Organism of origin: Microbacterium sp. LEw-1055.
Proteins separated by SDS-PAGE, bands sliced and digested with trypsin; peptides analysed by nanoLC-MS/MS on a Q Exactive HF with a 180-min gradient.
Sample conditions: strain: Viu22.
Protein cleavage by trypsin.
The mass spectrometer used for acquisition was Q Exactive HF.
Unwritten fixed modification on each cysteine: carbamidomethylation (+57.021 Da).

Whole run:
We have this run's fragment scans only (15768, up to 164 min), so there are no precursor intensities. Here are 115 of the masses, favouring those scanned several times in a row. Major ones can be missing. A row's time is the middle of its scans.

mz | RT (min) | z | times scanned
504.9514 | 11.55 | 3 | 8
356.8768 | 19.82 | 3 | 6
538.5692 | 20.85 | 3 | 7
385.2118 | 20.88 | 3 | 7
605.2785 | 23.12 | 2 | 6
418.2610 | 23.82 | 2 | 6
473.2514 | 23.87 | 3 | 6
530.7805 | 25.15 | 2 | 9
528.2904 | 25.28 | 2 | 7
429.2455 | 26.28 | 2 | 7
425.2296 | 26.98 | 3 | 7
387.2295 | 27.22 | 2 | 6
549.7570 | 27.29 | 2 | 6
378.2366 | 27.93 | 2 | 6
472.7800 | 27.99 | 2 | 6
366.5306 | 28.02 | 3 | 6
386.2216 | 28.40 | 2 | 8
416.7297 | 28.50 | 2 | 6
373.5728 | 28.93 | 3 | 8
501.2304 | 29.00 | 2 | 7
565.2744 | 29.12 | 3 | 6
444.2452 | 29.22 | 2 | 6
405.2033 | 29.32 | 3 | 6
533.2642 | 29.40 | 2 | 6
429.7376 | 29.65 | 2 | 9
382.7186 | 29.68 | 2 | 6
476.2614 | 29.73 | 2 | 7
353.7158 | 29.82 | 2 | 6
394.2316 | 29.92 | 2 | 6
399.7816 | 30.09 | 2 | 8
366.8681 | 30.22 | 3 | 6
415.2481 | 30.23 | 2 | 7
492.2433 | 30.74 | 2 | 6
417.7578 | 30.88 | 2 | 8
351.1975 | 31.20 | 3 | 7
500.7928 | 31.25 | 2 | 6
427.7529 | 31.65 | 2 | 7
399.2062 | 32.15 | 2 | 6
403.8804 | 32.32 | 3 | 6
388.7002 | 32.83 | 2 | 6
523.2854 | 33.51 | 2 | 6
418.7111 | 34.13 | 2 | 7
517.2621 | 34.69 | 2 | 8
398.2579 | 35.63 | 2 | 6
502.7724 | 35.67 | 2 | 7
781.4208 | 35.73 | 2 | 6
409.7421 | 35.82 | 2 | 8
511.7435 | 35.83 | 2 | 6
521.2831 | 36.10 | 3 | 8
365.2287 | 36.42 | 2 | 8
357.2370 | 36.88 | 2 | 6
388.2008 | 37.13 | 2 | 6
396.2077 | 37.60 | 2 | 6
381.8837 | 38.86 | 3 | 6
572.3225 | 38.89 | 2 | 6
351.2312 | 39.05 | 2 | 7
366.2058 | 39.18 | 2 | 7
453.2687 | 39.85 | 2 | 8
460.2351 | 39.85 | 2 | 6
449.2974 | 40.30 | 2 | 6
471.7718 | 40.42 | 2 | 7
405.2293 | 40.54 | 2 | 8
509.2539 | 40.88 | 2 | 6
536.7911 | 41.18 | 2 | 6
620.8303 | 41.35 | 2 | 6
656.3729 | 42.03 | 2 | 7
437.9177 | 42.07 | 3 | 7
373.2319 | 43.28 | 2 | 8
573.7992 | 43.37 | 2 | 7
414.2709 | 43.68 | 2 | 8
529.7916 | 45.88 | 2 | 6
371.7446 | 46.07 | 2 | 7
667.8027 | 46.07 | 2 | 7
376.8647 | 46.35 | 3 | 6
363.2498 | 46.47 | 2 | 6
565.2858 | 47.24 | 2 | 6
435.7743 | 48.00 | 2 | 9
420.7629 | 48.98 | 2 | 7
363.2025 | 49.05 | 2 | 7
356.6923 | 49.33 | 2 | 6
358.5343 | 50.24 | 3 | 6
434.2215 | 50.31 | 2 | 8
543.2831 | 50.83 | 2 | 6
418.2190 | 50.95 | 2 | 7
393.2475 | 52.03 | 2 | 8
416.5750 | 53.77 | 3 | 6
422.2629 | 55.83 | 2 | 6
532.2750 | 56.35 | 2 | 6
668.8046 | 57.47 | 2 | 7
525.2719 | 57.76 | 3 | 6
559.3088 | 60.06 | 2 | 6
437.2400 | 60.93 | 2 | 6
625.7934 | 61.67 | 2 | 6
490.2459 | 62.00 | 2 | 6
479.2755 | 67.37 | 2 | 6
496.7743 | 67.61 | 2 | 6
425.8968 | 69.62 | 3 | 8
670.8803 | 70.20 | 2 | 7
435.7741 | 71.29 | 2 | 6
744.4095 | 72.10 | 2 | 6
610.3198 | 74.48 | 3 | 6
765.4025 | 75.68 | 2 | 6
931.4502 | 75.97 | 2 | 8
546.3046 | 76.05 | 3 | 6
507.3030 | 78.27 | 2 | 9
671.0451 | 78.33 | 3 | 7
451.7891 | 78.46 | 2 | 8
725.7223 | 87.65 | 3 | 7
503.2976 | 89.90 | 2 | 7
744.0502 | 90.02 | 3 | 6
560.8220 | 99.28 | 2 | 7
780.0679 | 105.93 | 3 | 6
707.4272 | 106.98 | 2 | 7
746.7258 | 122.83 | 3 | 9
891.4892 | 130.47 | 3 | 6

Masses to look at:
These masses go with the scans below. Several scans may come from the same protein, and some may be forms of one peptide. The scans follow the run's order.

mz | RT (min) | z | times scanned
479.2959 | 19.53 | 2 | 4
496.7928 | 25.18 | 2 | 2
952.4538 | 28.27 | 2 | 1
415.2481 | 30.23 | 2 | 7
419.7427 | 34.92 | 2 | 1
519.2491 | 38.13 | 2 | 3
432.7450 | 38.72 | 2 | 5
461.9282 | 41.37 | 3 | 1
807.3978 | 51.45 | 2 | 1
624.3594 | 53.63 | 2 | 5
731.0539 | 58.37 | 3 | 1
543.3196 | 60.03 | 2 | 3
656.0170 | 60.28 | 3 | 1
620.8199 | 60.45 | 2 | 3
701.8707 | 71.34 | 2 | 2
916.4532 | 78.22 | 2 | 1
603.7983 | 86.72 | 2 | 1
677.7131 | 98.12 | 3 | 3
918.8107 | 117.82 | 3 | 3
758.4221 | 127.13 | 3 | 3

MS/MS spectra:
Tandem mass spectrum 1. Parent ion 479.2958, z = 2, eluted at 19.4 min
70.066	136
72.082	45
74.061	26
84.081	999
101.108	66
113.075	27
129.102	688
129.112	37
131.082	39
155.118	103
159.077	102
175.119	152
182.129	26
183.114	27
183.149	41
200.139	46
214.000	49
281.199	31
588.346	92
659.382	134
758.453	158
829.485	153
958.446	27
Labelled peaks: y1 at 175.119; y5 at 588.346; y6 at 659.382; y7 at 758.453; y8 at 829.485; b2 at 200.139; b2-H2O at 182.129; b2-NH3 at 183.114; b3-H2O at 281.199; a1 at 101.108; imm V at 72.082; imm K-NH3 at 84.081; imm R at 129.112
Plausible peptides:
1. KAVASIVNR (0.99)

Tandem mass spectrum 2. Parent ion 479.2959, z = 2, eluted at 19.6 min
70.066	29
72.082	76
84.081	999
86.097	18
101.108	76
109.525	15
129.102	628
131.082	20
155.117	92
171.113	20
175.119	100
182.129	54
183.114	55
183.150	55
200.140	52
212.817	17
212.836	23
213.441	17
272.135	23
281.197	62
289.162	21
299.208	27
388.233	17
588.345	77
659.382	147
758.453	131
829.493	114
Same precursor as scan 1 and at about the same time. Recurring here: that scan's b2, y1, y5, y6, y7 and y8.
Labelled peaks: y1 at 175.119; y2 at 289.162; y3 at 388.233; y5 at 588.345; y6 at 659.382; y7 at 758.453; y8 at 829.493; b2 at 200.140; b3 at 299.208; y2-NH3 at 272.135; b2-H2O at 182.129; b2-NH3 at 183.114; b3-H2O at 281.197; a1 at 101.108; imm V at 72.082; imm K-NH3 at 84.081; imm L/I at 86.097
Plausible peptides:
1. KAVASIVNR (0.99)

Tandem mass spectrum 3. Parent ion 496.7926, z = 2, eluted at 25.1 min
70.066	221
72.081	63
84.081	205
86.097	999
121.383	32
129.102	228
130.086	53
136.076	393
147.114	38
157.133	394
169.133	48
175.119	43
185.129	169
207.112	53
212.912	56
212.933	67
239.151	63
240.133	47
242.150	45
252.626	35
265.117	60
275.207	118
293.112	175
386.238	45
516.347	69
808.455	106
Labelled peaks: y1 at 147.114; y2 at 275.207; y4 at 516.347; y6 at 808.455; b2 at 185.129; y1-H2O at 129.102; y1-NH3 at 130.086; y3-NH3 at 386.238; a2 at 157.133; int IQ at 242.150; int YE-CO at 265.117; int YE at 293.112; imm K-NH3 at 84.081; imm L/I at 86.097; imm Y at 136.076
Plausible peptides:
1. LAYEIQKK (0.99)

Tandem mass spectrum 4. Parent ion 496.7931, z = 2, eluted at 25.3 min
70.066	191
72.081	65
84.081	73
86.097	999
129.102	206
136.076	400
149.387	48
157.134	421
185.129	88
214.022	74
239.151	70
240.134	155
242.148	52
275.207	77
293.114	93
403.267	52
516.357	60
The same precursor as scan 3 and at about the same time. Recurring here: scan 3's b2, y2 and y4.
Labelled peaks: y2 at 275.207; y3 at 403.267; y4 at 516.357; b2 at 185.129; y1-H2O at 129.102; a2 at 157.134; int IQ at 242.148; int YE at 293.114; imm K-NH3 at 84.081; imm L/I at 86.097; imm Y at 136.076
Plausible peptides:
1. LAYEIQKK (0.99)

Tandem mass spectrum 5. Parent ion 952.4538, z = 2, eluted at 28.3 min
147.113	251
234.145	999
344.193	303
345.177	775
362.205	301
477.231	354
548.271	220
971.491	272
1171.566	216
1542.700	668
Labelled peaks: y1 at 147.113; y2 at 234.145; y3 at 362.205; y4 at 477.231; y5 at 548.271; b8 at 971.491; b10 at 1171.566; b14 at 1542.700; y3-H2O at 344.193; y3-NH3 at 345.177
Plausible peptides:
1. LTDNERLEAEGQADQSK (0.90)

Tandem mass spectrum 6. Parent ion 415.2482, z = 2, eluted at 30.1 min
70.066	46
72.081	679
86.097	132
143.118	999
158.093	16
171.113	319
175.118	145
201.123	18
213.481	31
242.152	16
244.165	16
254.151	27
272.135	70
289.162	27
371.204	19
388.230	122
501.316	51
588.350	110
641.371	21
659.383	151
Compared with scan 1, this peptide measures about 128.10 Da lighter. Recurring here: that scan's y1, y5 and y6.
Labelled peaks: y1 at 175.118; y2 at 289.162; y3 at 388.230; y4 at 501.316; y5 at 588.350; y6 at 659.383; b2 at 171.113; b3 at 242.152; y1-NH3 at 158.093; y2-NH3 at 272.135; y3-NH3 at 371.204; y6-H2O at 641.371; a2 at 143.118; int SI at 201.123; imm V at 72.081; imm L/I at 86.097
Plausible peptides:
1. AVASIVNR (0.99)

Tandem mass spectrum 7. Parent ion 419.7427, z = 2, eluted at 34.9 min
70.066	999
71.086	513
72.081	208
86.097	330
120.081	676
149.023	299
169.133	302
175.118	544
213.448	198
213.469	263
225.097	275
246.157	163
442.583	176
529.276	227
Labelled peaks: y1 at 175.118; y2 at 246.157; y5 at 529.276; imm P at 70.066; imm V at 72.081; imm L/I at 86.097
Plausible peptides:
1. IPVPGEAR (0.90)

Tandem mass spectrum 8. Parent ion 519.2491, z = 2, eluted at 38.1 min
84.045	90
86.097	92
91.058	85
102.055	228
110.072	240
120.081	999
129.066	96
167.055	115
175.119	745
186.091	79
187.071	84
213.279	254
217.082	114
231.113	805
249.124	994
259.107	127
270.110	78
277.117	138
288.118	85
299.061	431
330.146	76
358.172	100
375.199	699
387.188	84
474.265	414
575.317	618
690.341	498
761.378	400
Labelled peaks: y1 at 175.119; y3 at 375.199; y4 at 474.265; y5 at 575.317; y6 at 690.341; y7 at 761.378; b2 at 277.117; y3-NH3 at 358.172; b2-H2O at 259.107; b3-H2O at 330.146; a1 at 102.055; a2 at 249.124; int AD at 187.071; int DT at 217.082; int ADT-H2O at 270.110; int ADT at 288.118; int ADTV at 387.188; imm E-H2O at 84.045; imm F at 120.081
Plausible peptides:
1. EFADTVAER (0.99)

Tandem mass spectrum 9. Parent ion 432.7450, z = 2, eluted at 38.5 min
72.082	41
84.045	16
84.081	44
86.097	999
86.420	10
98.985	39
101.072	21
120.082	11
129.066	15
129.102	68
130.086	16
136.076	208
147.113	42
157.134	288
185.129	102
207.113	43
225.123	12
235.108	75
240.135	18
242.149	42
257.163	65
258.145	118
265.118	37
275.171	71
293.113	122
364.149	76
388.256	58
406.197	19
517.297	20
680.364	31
Compared with scan 3, the neutral mass is about 128.10 Da lighter. Recurring here: scan 3's b2 and y1. Shifted by that mass: scan 3's y4 to 388.256 (y3 here), y6 to 680.364 (y5 here).
Labelled peaks: y1 at 147.113; y2 at 275.171; y3 at 388.256; y4 at 517.297; y5 at 680.364; b2 at 185.129; y1-H2O at 129.102; y1-NH3 at 130.086; y2-H2O at 257.163; y2-NH3 at 258.145; a2 at 157.134; int AY-CO at 207.113; int AY at 235.108; int IQ at 242.149; int YE-CO at 265.118; int YE at 293.113; int AYE at 364.149; int YEI at 406.197; imm E-H2O at 84.045; imm K-NH3 at 84.081; imm L/I at 86.097; imm Q at 101.072; imm Y at 136.076
Plausible peptides:
1. LAYEIQK (0.99)

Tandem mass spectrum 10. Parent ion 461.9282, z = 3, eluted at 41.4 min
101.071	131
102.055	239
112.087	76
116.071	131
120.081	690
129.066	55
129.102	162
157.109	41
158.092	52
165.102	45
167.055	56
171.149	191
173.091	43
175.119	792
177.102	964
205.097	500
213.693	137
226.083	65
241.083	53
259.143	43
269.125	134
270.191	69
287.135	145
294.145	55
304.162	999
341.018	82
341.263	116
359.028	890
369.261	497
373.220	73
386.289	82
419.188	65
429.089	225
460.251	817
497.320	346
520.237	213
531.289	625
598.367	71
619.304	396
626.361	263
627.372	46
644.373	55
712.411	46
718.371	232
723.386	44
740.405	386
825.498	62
Labelled peaks: y1 at 175.119; y2 at 304.162; y4 at 460.251; y5 at 531.289; y6 at 644.373; b2 at 270.191; b3 at 369.261; b4 at 497.320; b5 at 626.361; b6 at 740.405; y1-H2O at 157.109; y1-NH3 at 158.092; y2-NH3 at 287.135; b6-NH3 at 723.386; a3 at 341.263; a5 at 598.367; a6 at 712.411; int AG at 129.066; imm Q at 101.071; imm E at 102.055; imm R-NH3 at 112.087
Plausible peptides:
1. RLVQENLAGVER (0.99)

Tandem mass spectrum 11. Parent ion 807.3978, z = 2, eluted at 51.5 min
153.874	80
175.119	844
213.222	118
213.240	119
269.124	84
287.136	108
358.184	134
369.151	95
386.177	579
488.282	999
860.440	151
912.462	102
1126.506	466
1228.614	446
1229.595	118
Labelled peaks: y1 at 175.119; y4 at 488.282; y8 at 860.440; y12 at 1228.614; b4 at 386.177; b12 at 1126.506; y2-NH3 at 287.136; b4-NH3 at 369.151; a4 at 358.184
Plausible peptides:
1. GGDRPAAESVADAIER (0.90)

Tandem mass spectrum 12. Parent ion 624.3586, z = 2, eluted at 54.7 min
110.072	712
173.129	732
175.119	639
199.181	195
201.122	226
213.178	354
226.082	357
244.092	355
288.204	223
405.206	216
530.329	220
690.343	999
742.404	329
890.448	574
Labelled peaks: y1 at 175.119; y2 at 288.204; y4 at 530.329; y6 at 742.404; a2 at 199.181; imm H at 110.072
Plausible peptides:
1. ILAAHPDIEIR (0.90)

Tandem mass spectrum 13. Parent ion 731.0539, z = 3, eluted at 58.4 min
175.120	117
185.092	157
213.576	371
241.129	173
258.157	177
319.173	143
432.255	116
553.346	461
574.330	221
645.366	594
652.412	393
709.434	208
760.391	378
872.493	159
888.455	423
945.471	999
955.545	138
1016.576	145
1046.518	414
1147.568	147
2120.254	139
Labelled peaks: y1 at 175.120; y3 at 319.173; y4 at 432.255; y6 at 574.330; y7 at 645.366; y8 at 760.391; y10 at 888.455; y11 at 945.471; y12 at 1046.518; y13 at 1147.568; b2 at 258.157; b5 at 553.346; b6 at 652.412; b7 at 709.434; b8 at 872.493; b2-NH3 at 241.129; b9-H2O at 955.545
Plausible peptides:
1. TRPVVVGYTATTGGADAAALGSR (0.99)

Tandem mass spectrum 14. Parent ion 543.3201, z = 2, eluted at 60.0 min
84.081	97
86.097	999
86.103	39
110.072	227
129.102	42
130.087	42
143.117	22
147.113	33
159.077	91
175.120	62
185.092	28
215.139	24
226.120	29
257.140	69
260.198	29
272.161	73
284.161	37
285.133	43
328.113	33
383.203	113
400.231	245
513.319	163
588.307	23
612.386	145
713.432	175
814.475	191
Labelled peaks: y1 at 175.120; y4 at 400.231; y5 at 513.319; y6 at 612.386; y7 at 713.432; y8 at 814.475; b2 at 159.077; b3 at 272.161; y4-NH3 at 383.203; int IT at 215.139; int PGA at 226.120; imm L/I at 86.097
Plausible peptides:
1. TGITTVIPGAR (0.99)

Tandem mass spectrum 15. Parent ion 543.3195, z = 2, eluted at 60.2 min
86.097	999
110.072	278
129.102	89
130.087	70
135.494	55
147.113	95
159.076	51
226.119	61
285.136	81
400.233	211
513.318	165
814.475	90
The same precursor as scan 14 and at about the same time. Shared peaks include that scan's b2, y4, y5 and y8.
Labelled peaks: y4 at 400.233; y5 at 513.318; y8 at 814.475; b2 at 159.076; int PGA at 226.119; imm L/I at 86.097
Plausible peptides:
1. TGITTVIPGAR (0.90)

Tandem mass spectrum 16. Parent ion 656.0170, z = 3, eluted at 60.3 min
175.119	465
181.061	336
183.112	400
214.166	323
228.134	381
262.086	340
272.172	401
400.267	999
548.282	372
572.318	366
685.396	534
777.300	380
Labelled peaks: y1 at 175.119; y2 at 272.172; y3 at 400.267; y5 at 572.318; y6 at 685.396; b2 at 228.134
Plausible peptides:
1. LNNTLNGPDSAALLGDKPR (0.90)

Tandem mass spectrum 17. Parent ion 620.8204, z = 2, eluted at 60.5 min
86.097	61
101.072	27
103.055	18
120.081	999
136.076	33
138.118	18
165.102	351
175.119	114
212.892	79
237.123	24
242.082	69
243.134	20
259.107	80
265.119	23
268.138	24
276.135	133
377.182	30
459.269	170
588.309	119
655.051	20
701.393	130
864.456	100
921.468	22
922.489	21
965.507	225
Labelled peaks: y1 at 175.119; y4 at 459.269; y5 at 588.309; y6 at 701.393; y7 at 864.456; y8 at 965.507; b2 at 276.135; b3 at 377.182; b2-NH3 at 259.107; int TY-CO at 237.123; int LE at 243.134; int TY at 265.119; imm L/I at 86.097; imm Q at 101.072; imm F at 120.081; imm Y at 136.076
Plausible peptides:
1. FQTYLEGVQR (0.99)

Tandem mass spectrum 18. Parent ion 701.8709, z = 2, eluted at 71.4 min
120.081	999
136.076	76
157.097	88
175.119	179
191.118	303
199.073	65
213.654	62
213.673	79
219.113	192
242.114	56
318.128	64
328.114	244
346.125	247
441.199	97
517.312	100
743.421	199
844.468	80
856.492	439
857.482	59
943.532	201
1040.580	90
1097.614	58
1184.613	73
Labelled peaks: y1 at 175.119; y5 at 517.312; y8 at 856.492; y9 at 943.532; y10 at 1040.580; y11 at 1097.614; y12 at 1184.613; b2 at 219.113; a2 at 191.118; int SGP at 242.114; imm F at 120.081
Plausible peptides:
1. FASGPSPELAALSR (0.99)

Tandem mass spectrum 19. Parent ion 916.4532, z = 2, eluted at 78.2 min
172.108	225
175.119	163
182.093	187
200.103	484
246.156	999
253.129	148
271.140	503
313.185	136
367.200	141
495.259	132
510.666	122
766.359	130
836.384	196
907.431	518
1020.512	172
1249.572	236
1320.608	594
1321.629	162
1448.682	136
Labelled peaks: y1 at 175.119; y2 at 246.156; y8 at 836.384; y9 at 907.431; y10 at 1020.512; y12 at 1249.572; y13 at 1320.608; y14 at 1448.682; b2 at 200.103; b3 at 271.140; b2-H2O at 182.093; b3-H2O at 253.129; b4-NH3 at 367.200; b5-NH3 at 495.259; a2 at 172.108; int ALQ at 313.185
Plausible peptides:
1. QAALQANDLAAFGEADAR (0.99)

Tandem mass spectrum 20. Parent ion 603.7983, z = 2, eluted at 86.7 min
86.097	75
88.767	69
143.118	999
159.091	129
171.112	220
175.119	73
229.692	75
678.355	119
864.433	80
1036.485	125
Labelled peaks: y1 at 175.119; y5 at 678.355; y6 at 864.433; y8 at 1036.485; b2 at 171.112; a2 at 143.118; imm L/I at 86.097; imm W at 159.091
Plausible peptides:
1. AVGDWEFNLR (0.90)

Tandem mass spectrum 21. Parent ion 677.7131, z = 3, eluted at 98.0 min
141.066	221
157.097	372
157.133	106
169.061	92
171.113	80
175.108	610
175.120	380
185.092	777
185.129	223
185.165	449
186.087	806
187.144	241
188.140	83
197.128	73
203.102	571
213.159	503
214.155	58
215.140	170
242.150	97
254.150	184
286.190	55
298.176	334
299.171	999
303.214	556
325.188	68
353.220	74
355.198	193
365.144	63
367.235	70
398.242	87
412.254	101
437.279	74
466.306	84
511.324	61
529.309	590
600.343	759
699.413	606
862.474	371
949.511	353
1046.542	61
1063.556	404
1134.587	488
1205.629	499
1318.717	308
Labelled peaks: y1 at 175.120; y2 at 303.214; y4 at 529.309; y5 at 600.343; y6 at 699.413; y7 at 862.474; y8 at 949.511; y9 at 1063.556; y10 at 1134.587; y11 at 1205.629; y12 at 1318.717; b2 at 203.102; y2-NH3 at 286.190; y9-NH3 at 1046.542; b2-H2O at 185.092; b3-H2O at 298.176; b4-H2O at 355.198; a2 at 175.108; int LA-CO at 157.133; int LG at 171.113; int LA at 185.129; int LV-CO at 185.165; int GQ at 186.087; int TL-CO at 187.144; int TL-H2O at 197.128; int LV at 213.159; int QL-CO at 214.155; int TL at 215.140; int QL at 242.150; int LGQ at 299.171; int NSY at 365.144; int GQLV at 398.242; int LGQL at 412.254
Plausible peptides:
1. TTLGQLVLAANSYVAPEKR (0.99)

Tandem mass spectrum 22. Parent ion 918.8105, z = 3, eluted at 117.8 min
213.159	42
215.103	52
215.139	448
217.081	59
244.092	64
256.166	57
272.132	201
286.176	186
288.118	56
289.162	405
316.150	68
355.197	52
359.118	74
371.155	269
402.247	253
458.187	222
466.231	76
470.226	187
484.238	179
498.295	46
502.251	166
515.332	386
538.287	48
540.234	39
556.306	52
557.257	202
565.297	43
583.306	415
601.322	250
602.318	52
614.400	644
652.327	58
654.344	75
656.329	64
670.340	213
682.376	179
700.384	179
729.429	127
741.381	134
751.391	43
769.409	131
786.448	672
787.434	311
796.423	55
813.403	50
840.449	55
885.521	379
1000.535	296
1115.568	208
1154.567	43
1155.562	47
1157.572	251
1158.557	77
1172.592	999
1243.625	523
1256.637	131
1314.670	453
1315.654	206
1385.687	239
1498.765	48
Labelled peaks: y2 at 289.162; y3 at 402.247; y4 at 515.332; y5 at 614.400; y6 at 729.429; y7 at 786.448; y8 at 885.521; y9 at 1000.535; y10 at 1115.568; y11 at 1172.592; y12 at 1243.625; y13 at 1314.670; y14 at 1385.687; y15 at 1498.765; b2 at 215.139; b3 at 286.176; b5 at 502.251; b6 at 601.322; b7 at 700.384; b8 at 787.434; b12 at 1157.572; b13 at 1256.637; y2-NH3 at 272.132; y4-NH3 at 498.295; y11-H2O at 1154.567; y11-NH3 at 1155.562; y15-NH3++ at 741.381; b4-H2O at 355.197; b5-H2O at 484.238; b6-H2O at 583.306; b7-H2O at 682.376; b8-H2O at 769.409; int VL at 213.159; int DV at 215.103; int SE at 217.081; int AGD at 244.092; int LAA at 256.166; int ASE at 288.118; int SEV at 316.150; int AGDD at 359.118; int PSGE at 371.155; int PSGEV at 470.226
Plausible peptides:
1. TLASEVVSPSGEVLAAAGDDVGDVLINR (0.99)

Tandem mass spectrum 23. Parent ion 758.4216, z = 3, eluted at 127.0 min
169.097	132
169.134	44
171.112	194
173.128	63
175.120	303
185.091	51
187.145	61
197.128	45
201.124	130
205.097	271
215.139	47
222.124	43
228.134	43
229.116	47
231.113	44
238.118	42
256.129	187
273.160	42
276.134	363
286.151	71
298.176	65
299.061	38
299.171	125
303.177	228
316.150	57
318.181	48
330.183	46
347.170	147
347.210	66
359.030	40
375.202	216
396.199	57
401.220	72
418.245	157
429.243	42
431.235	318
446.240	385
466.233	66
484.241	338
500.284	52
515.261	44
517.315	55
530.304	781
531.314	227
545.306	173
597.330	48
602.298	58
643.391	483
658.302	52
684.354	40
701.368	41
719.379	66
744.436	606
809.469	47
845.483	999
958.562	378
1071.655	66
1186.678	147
Labelled peaks: y1 at 175.120; y2 at 303.177; y3 at 431.235; y4 at 530.304; y5 at 643.391; y6 at 744.436; y7 at 845.483; y8 at 958.562; y9 at 1071.655; y10 at 1186.678; b2 at 171.112; b3 at 318.181; b4 at 375.202; b5 at 446.240; b6 at 545.306; b8 at 719.379; y2-NH3 at 286.151; a4 at 347.210; a5 at 418.245; a6 at 517.315; int PA at 169.097; int SL-CO at 173.128; int SP at 185.091; int LT-CO at 187.145; int LT-H2O at 197.128; int SL at 201.124; int FG at 205.097; int LT at 215.139; int VQ at 228.134; int LD at 229.116; int SPA-H2O at 238.118; int SPA at 256.129; int FGA at 276.134; int SLD at 316.150; int PASLD at 484.241
Plausible peptides:
1. AVFGAVSSPASLDLLTTIVQQR (0.99)

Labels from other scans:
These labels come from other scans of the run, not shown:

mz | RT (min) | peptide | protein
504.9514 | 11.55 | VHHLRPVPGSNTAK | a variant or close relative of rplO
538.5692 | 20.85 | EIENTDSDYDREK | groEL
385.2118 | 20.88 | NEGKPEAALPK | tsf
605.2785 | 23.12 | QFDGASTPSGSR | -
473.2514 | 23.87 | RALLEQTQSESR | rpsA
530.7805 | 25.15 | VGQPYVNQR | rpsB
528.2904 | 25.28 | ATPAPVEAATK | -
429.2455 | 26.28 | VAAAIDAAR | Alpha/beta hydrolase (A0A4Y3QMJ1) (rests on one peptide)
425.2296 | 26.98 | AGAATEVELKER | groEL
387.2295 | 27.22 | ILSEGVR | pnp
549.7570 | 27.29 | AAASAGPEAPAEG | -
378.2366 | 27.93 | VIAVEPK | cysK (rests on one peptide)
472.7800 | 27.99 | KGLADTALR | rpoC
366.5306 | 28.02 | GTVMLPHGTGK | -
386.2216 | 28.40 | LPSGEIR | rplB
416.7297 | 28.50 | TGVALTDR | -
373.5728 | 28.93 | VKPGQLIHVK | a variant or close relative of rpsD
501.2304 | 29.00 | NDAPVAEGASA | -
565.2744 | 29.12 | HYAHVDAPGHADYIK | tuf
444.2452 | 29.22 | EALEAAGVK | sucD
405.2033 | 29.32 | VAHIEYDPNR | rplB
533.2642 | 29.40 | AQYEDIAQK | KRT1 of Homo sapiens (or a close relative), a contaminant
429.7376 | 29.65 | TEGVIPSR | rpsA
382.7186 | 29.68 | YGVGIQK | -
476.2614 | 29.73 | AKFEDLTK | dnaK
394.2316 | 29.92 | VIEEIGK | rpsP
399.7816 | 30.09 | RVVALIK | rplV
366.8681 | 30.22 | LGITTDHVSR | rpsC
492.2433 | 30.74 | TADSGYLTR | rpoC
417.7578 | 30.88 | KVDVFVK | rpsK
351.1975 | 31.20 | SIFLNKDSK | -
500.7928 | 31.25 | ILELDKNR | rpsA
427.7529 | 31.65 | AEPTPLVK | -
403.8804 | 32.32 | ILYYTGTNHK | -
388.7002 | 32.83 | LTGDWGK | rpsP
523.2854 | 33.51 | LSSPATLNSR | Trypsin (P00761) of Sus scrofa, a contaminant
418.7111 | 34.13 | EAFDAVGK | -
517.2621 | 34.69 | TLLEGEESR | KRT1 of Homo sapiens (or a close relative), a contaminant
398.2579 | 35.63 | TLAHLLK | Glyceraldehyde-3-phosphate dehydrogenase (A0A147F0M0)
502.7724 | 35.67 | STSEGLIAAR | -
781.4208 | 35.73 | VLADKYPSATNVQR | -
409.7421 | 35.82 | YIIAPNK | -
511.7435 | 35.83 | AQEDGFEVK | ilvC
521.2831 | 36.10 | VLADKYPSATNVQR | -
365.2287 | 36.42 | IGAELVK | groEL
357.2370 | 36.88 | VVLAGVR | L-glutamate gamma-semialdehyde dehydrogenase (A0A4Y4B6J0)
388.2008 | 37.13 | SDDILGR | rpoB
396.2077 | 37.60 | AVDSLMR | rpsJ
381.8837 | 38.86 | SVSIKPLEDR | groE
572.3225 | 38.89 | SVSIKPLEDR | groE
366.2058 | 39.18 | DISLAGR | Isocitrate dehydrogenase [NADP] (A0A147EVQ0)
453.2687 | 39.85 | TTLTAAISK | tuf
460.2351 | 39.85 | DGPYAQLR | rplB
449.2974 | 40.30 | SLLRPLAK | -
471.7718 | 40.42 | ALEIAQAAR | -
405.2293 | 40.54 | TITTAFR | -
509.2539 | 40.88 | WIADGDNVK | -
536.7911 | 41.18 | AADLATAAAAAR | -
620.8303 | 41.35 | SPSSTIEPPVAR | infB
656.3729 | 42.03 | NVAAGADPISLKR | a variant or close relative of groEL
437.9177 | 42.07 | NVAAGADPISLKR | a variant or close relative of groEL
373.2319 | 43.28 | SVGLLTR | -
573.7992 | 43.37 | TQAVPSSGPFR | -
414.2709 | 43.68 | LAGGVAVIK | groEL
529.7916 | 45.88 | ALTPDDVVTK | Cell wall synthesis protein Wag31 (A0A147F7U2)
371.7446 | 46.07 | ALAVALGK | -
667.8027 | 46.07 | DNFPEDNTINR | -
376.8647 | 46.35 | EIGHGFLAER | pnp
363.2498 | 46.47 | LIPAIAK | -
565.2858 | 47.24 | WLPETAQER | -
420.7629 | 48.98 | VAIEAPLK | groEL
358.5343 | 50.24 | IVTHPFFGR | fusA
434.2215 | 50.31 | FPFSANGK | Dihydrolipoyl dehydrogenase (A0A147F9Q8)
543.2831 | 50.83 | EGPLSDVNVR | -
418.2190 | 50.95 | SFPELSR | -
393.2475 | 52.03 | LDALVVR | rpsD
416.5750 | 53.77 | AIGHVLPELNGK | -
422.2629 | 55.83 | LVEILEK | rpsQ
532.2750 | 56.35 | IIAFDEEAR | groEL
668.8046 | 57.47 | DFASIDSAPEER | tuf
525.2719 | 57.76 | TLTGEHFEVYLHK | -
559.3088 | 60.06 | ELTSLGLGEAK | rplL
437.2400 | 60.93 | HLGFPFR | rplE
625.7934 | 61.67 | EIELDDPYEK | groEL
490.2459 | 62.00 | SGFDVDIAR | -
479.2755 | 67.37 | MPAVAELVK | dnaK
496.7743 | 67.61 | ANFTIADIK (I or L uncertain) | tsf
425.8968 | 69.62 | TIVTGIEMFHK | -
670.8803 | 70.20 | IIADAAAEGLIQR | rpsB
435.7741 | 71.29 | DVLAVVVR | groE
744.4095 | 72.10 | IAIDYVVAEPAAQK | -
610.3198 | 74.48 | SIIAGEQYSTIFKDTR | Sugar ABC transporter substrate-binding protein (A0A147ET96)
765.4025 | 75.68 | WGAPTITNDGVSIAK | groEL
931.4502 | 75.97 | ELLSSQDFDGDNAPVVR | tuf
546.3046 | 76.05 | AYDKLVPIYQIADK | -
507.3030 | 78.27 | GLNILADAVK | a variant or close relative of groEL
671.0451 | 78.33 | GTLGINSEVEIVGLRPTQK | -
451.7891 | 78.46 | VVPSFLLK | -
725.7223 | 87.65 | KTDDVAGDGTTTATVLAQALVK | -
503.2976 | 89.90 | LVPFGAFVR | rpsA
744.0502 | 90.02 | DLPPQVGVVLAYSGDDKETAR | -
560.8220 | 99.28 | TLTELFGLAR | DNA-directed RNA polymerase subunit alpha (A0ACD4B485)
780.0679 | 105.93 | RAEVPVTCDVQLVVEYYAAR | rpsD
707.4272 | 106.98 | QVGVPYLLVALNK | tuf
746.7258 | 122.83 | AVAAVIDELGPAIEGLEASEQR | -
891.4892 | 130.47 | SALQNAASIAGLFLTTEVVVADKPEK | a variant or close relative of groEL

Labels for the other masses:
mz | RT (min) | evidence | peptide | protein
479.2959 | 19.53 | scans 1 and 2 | KAVASIVNR | Solute-binding protein family 5 domain-containing protein (A0A2T7WGE3)
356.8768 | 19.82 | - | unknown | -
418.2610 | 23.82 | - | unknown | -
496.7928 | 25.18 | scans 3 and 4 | LAYEIQKK | rpsF
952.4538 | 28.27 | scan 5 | LTDNERLEAEGQADQSK | -
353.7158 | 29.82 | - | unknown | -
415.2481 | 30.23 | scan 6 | AVASIVNR | Solute-binding protein family 5 domain-containing protein (A0A2T7WGE3)
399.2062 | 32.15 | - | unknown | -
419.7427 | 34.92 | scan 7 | IPVPGEAR | -
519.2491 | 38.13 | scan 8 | EFADTVAER | -
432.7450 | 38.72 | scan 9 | LAYEIQK | rpsF
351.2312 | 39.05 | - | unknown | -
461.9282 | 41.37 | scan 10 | RLVQENLAGVER | -
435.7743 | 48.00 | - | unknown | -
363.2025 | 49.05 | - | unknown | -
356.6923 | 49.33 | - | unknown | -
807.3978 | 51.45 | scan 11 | GGDRPAAESVADAIER | -
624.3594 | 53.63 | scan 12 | ILAAHPDIEIR | -
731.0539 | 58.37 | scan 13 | TRPVVVGYTATTGGADAAALGSR | -
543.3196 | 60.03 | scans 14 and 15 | TGITTVIPGAR | -
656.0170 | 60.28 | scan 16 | LNNTLNGPDSAALLGDKPR | -
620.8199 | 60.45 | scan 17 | FQTYLEGVQR | -
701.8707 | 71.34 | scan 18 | FASGPSPELAALSR | -
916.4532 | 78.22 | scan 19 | QAALQANDLAAFGEADAR | -
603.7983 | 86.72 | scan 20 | AVGDWEFNLR | -
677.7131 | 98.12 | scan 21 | TTLGQLVLAANSYVAPEKR | -
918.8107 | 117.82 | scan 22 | TLASEVVSPSGEVLAAAGDDVGDVLINR | -
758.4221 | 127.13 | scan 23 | AVFGAVSSPASLDLLTTIVQQR | -

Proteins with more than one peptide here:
- Scans 1, 2 and 6: 2 peptides of Solute-binding protein family 5 domain-containing protein (DC432_10055, A0A2T7WGE3, Microbacterium testaceum). These scans cover residues 327-335 of its 559 residues.
- Scans 3, 4 and 9: 2 peptides of 30S ribosomal protein S6 (rpsF, A0ACD4B662, Microbacterium maritypicum). These scans cover residues 49-56 of its 122 residues.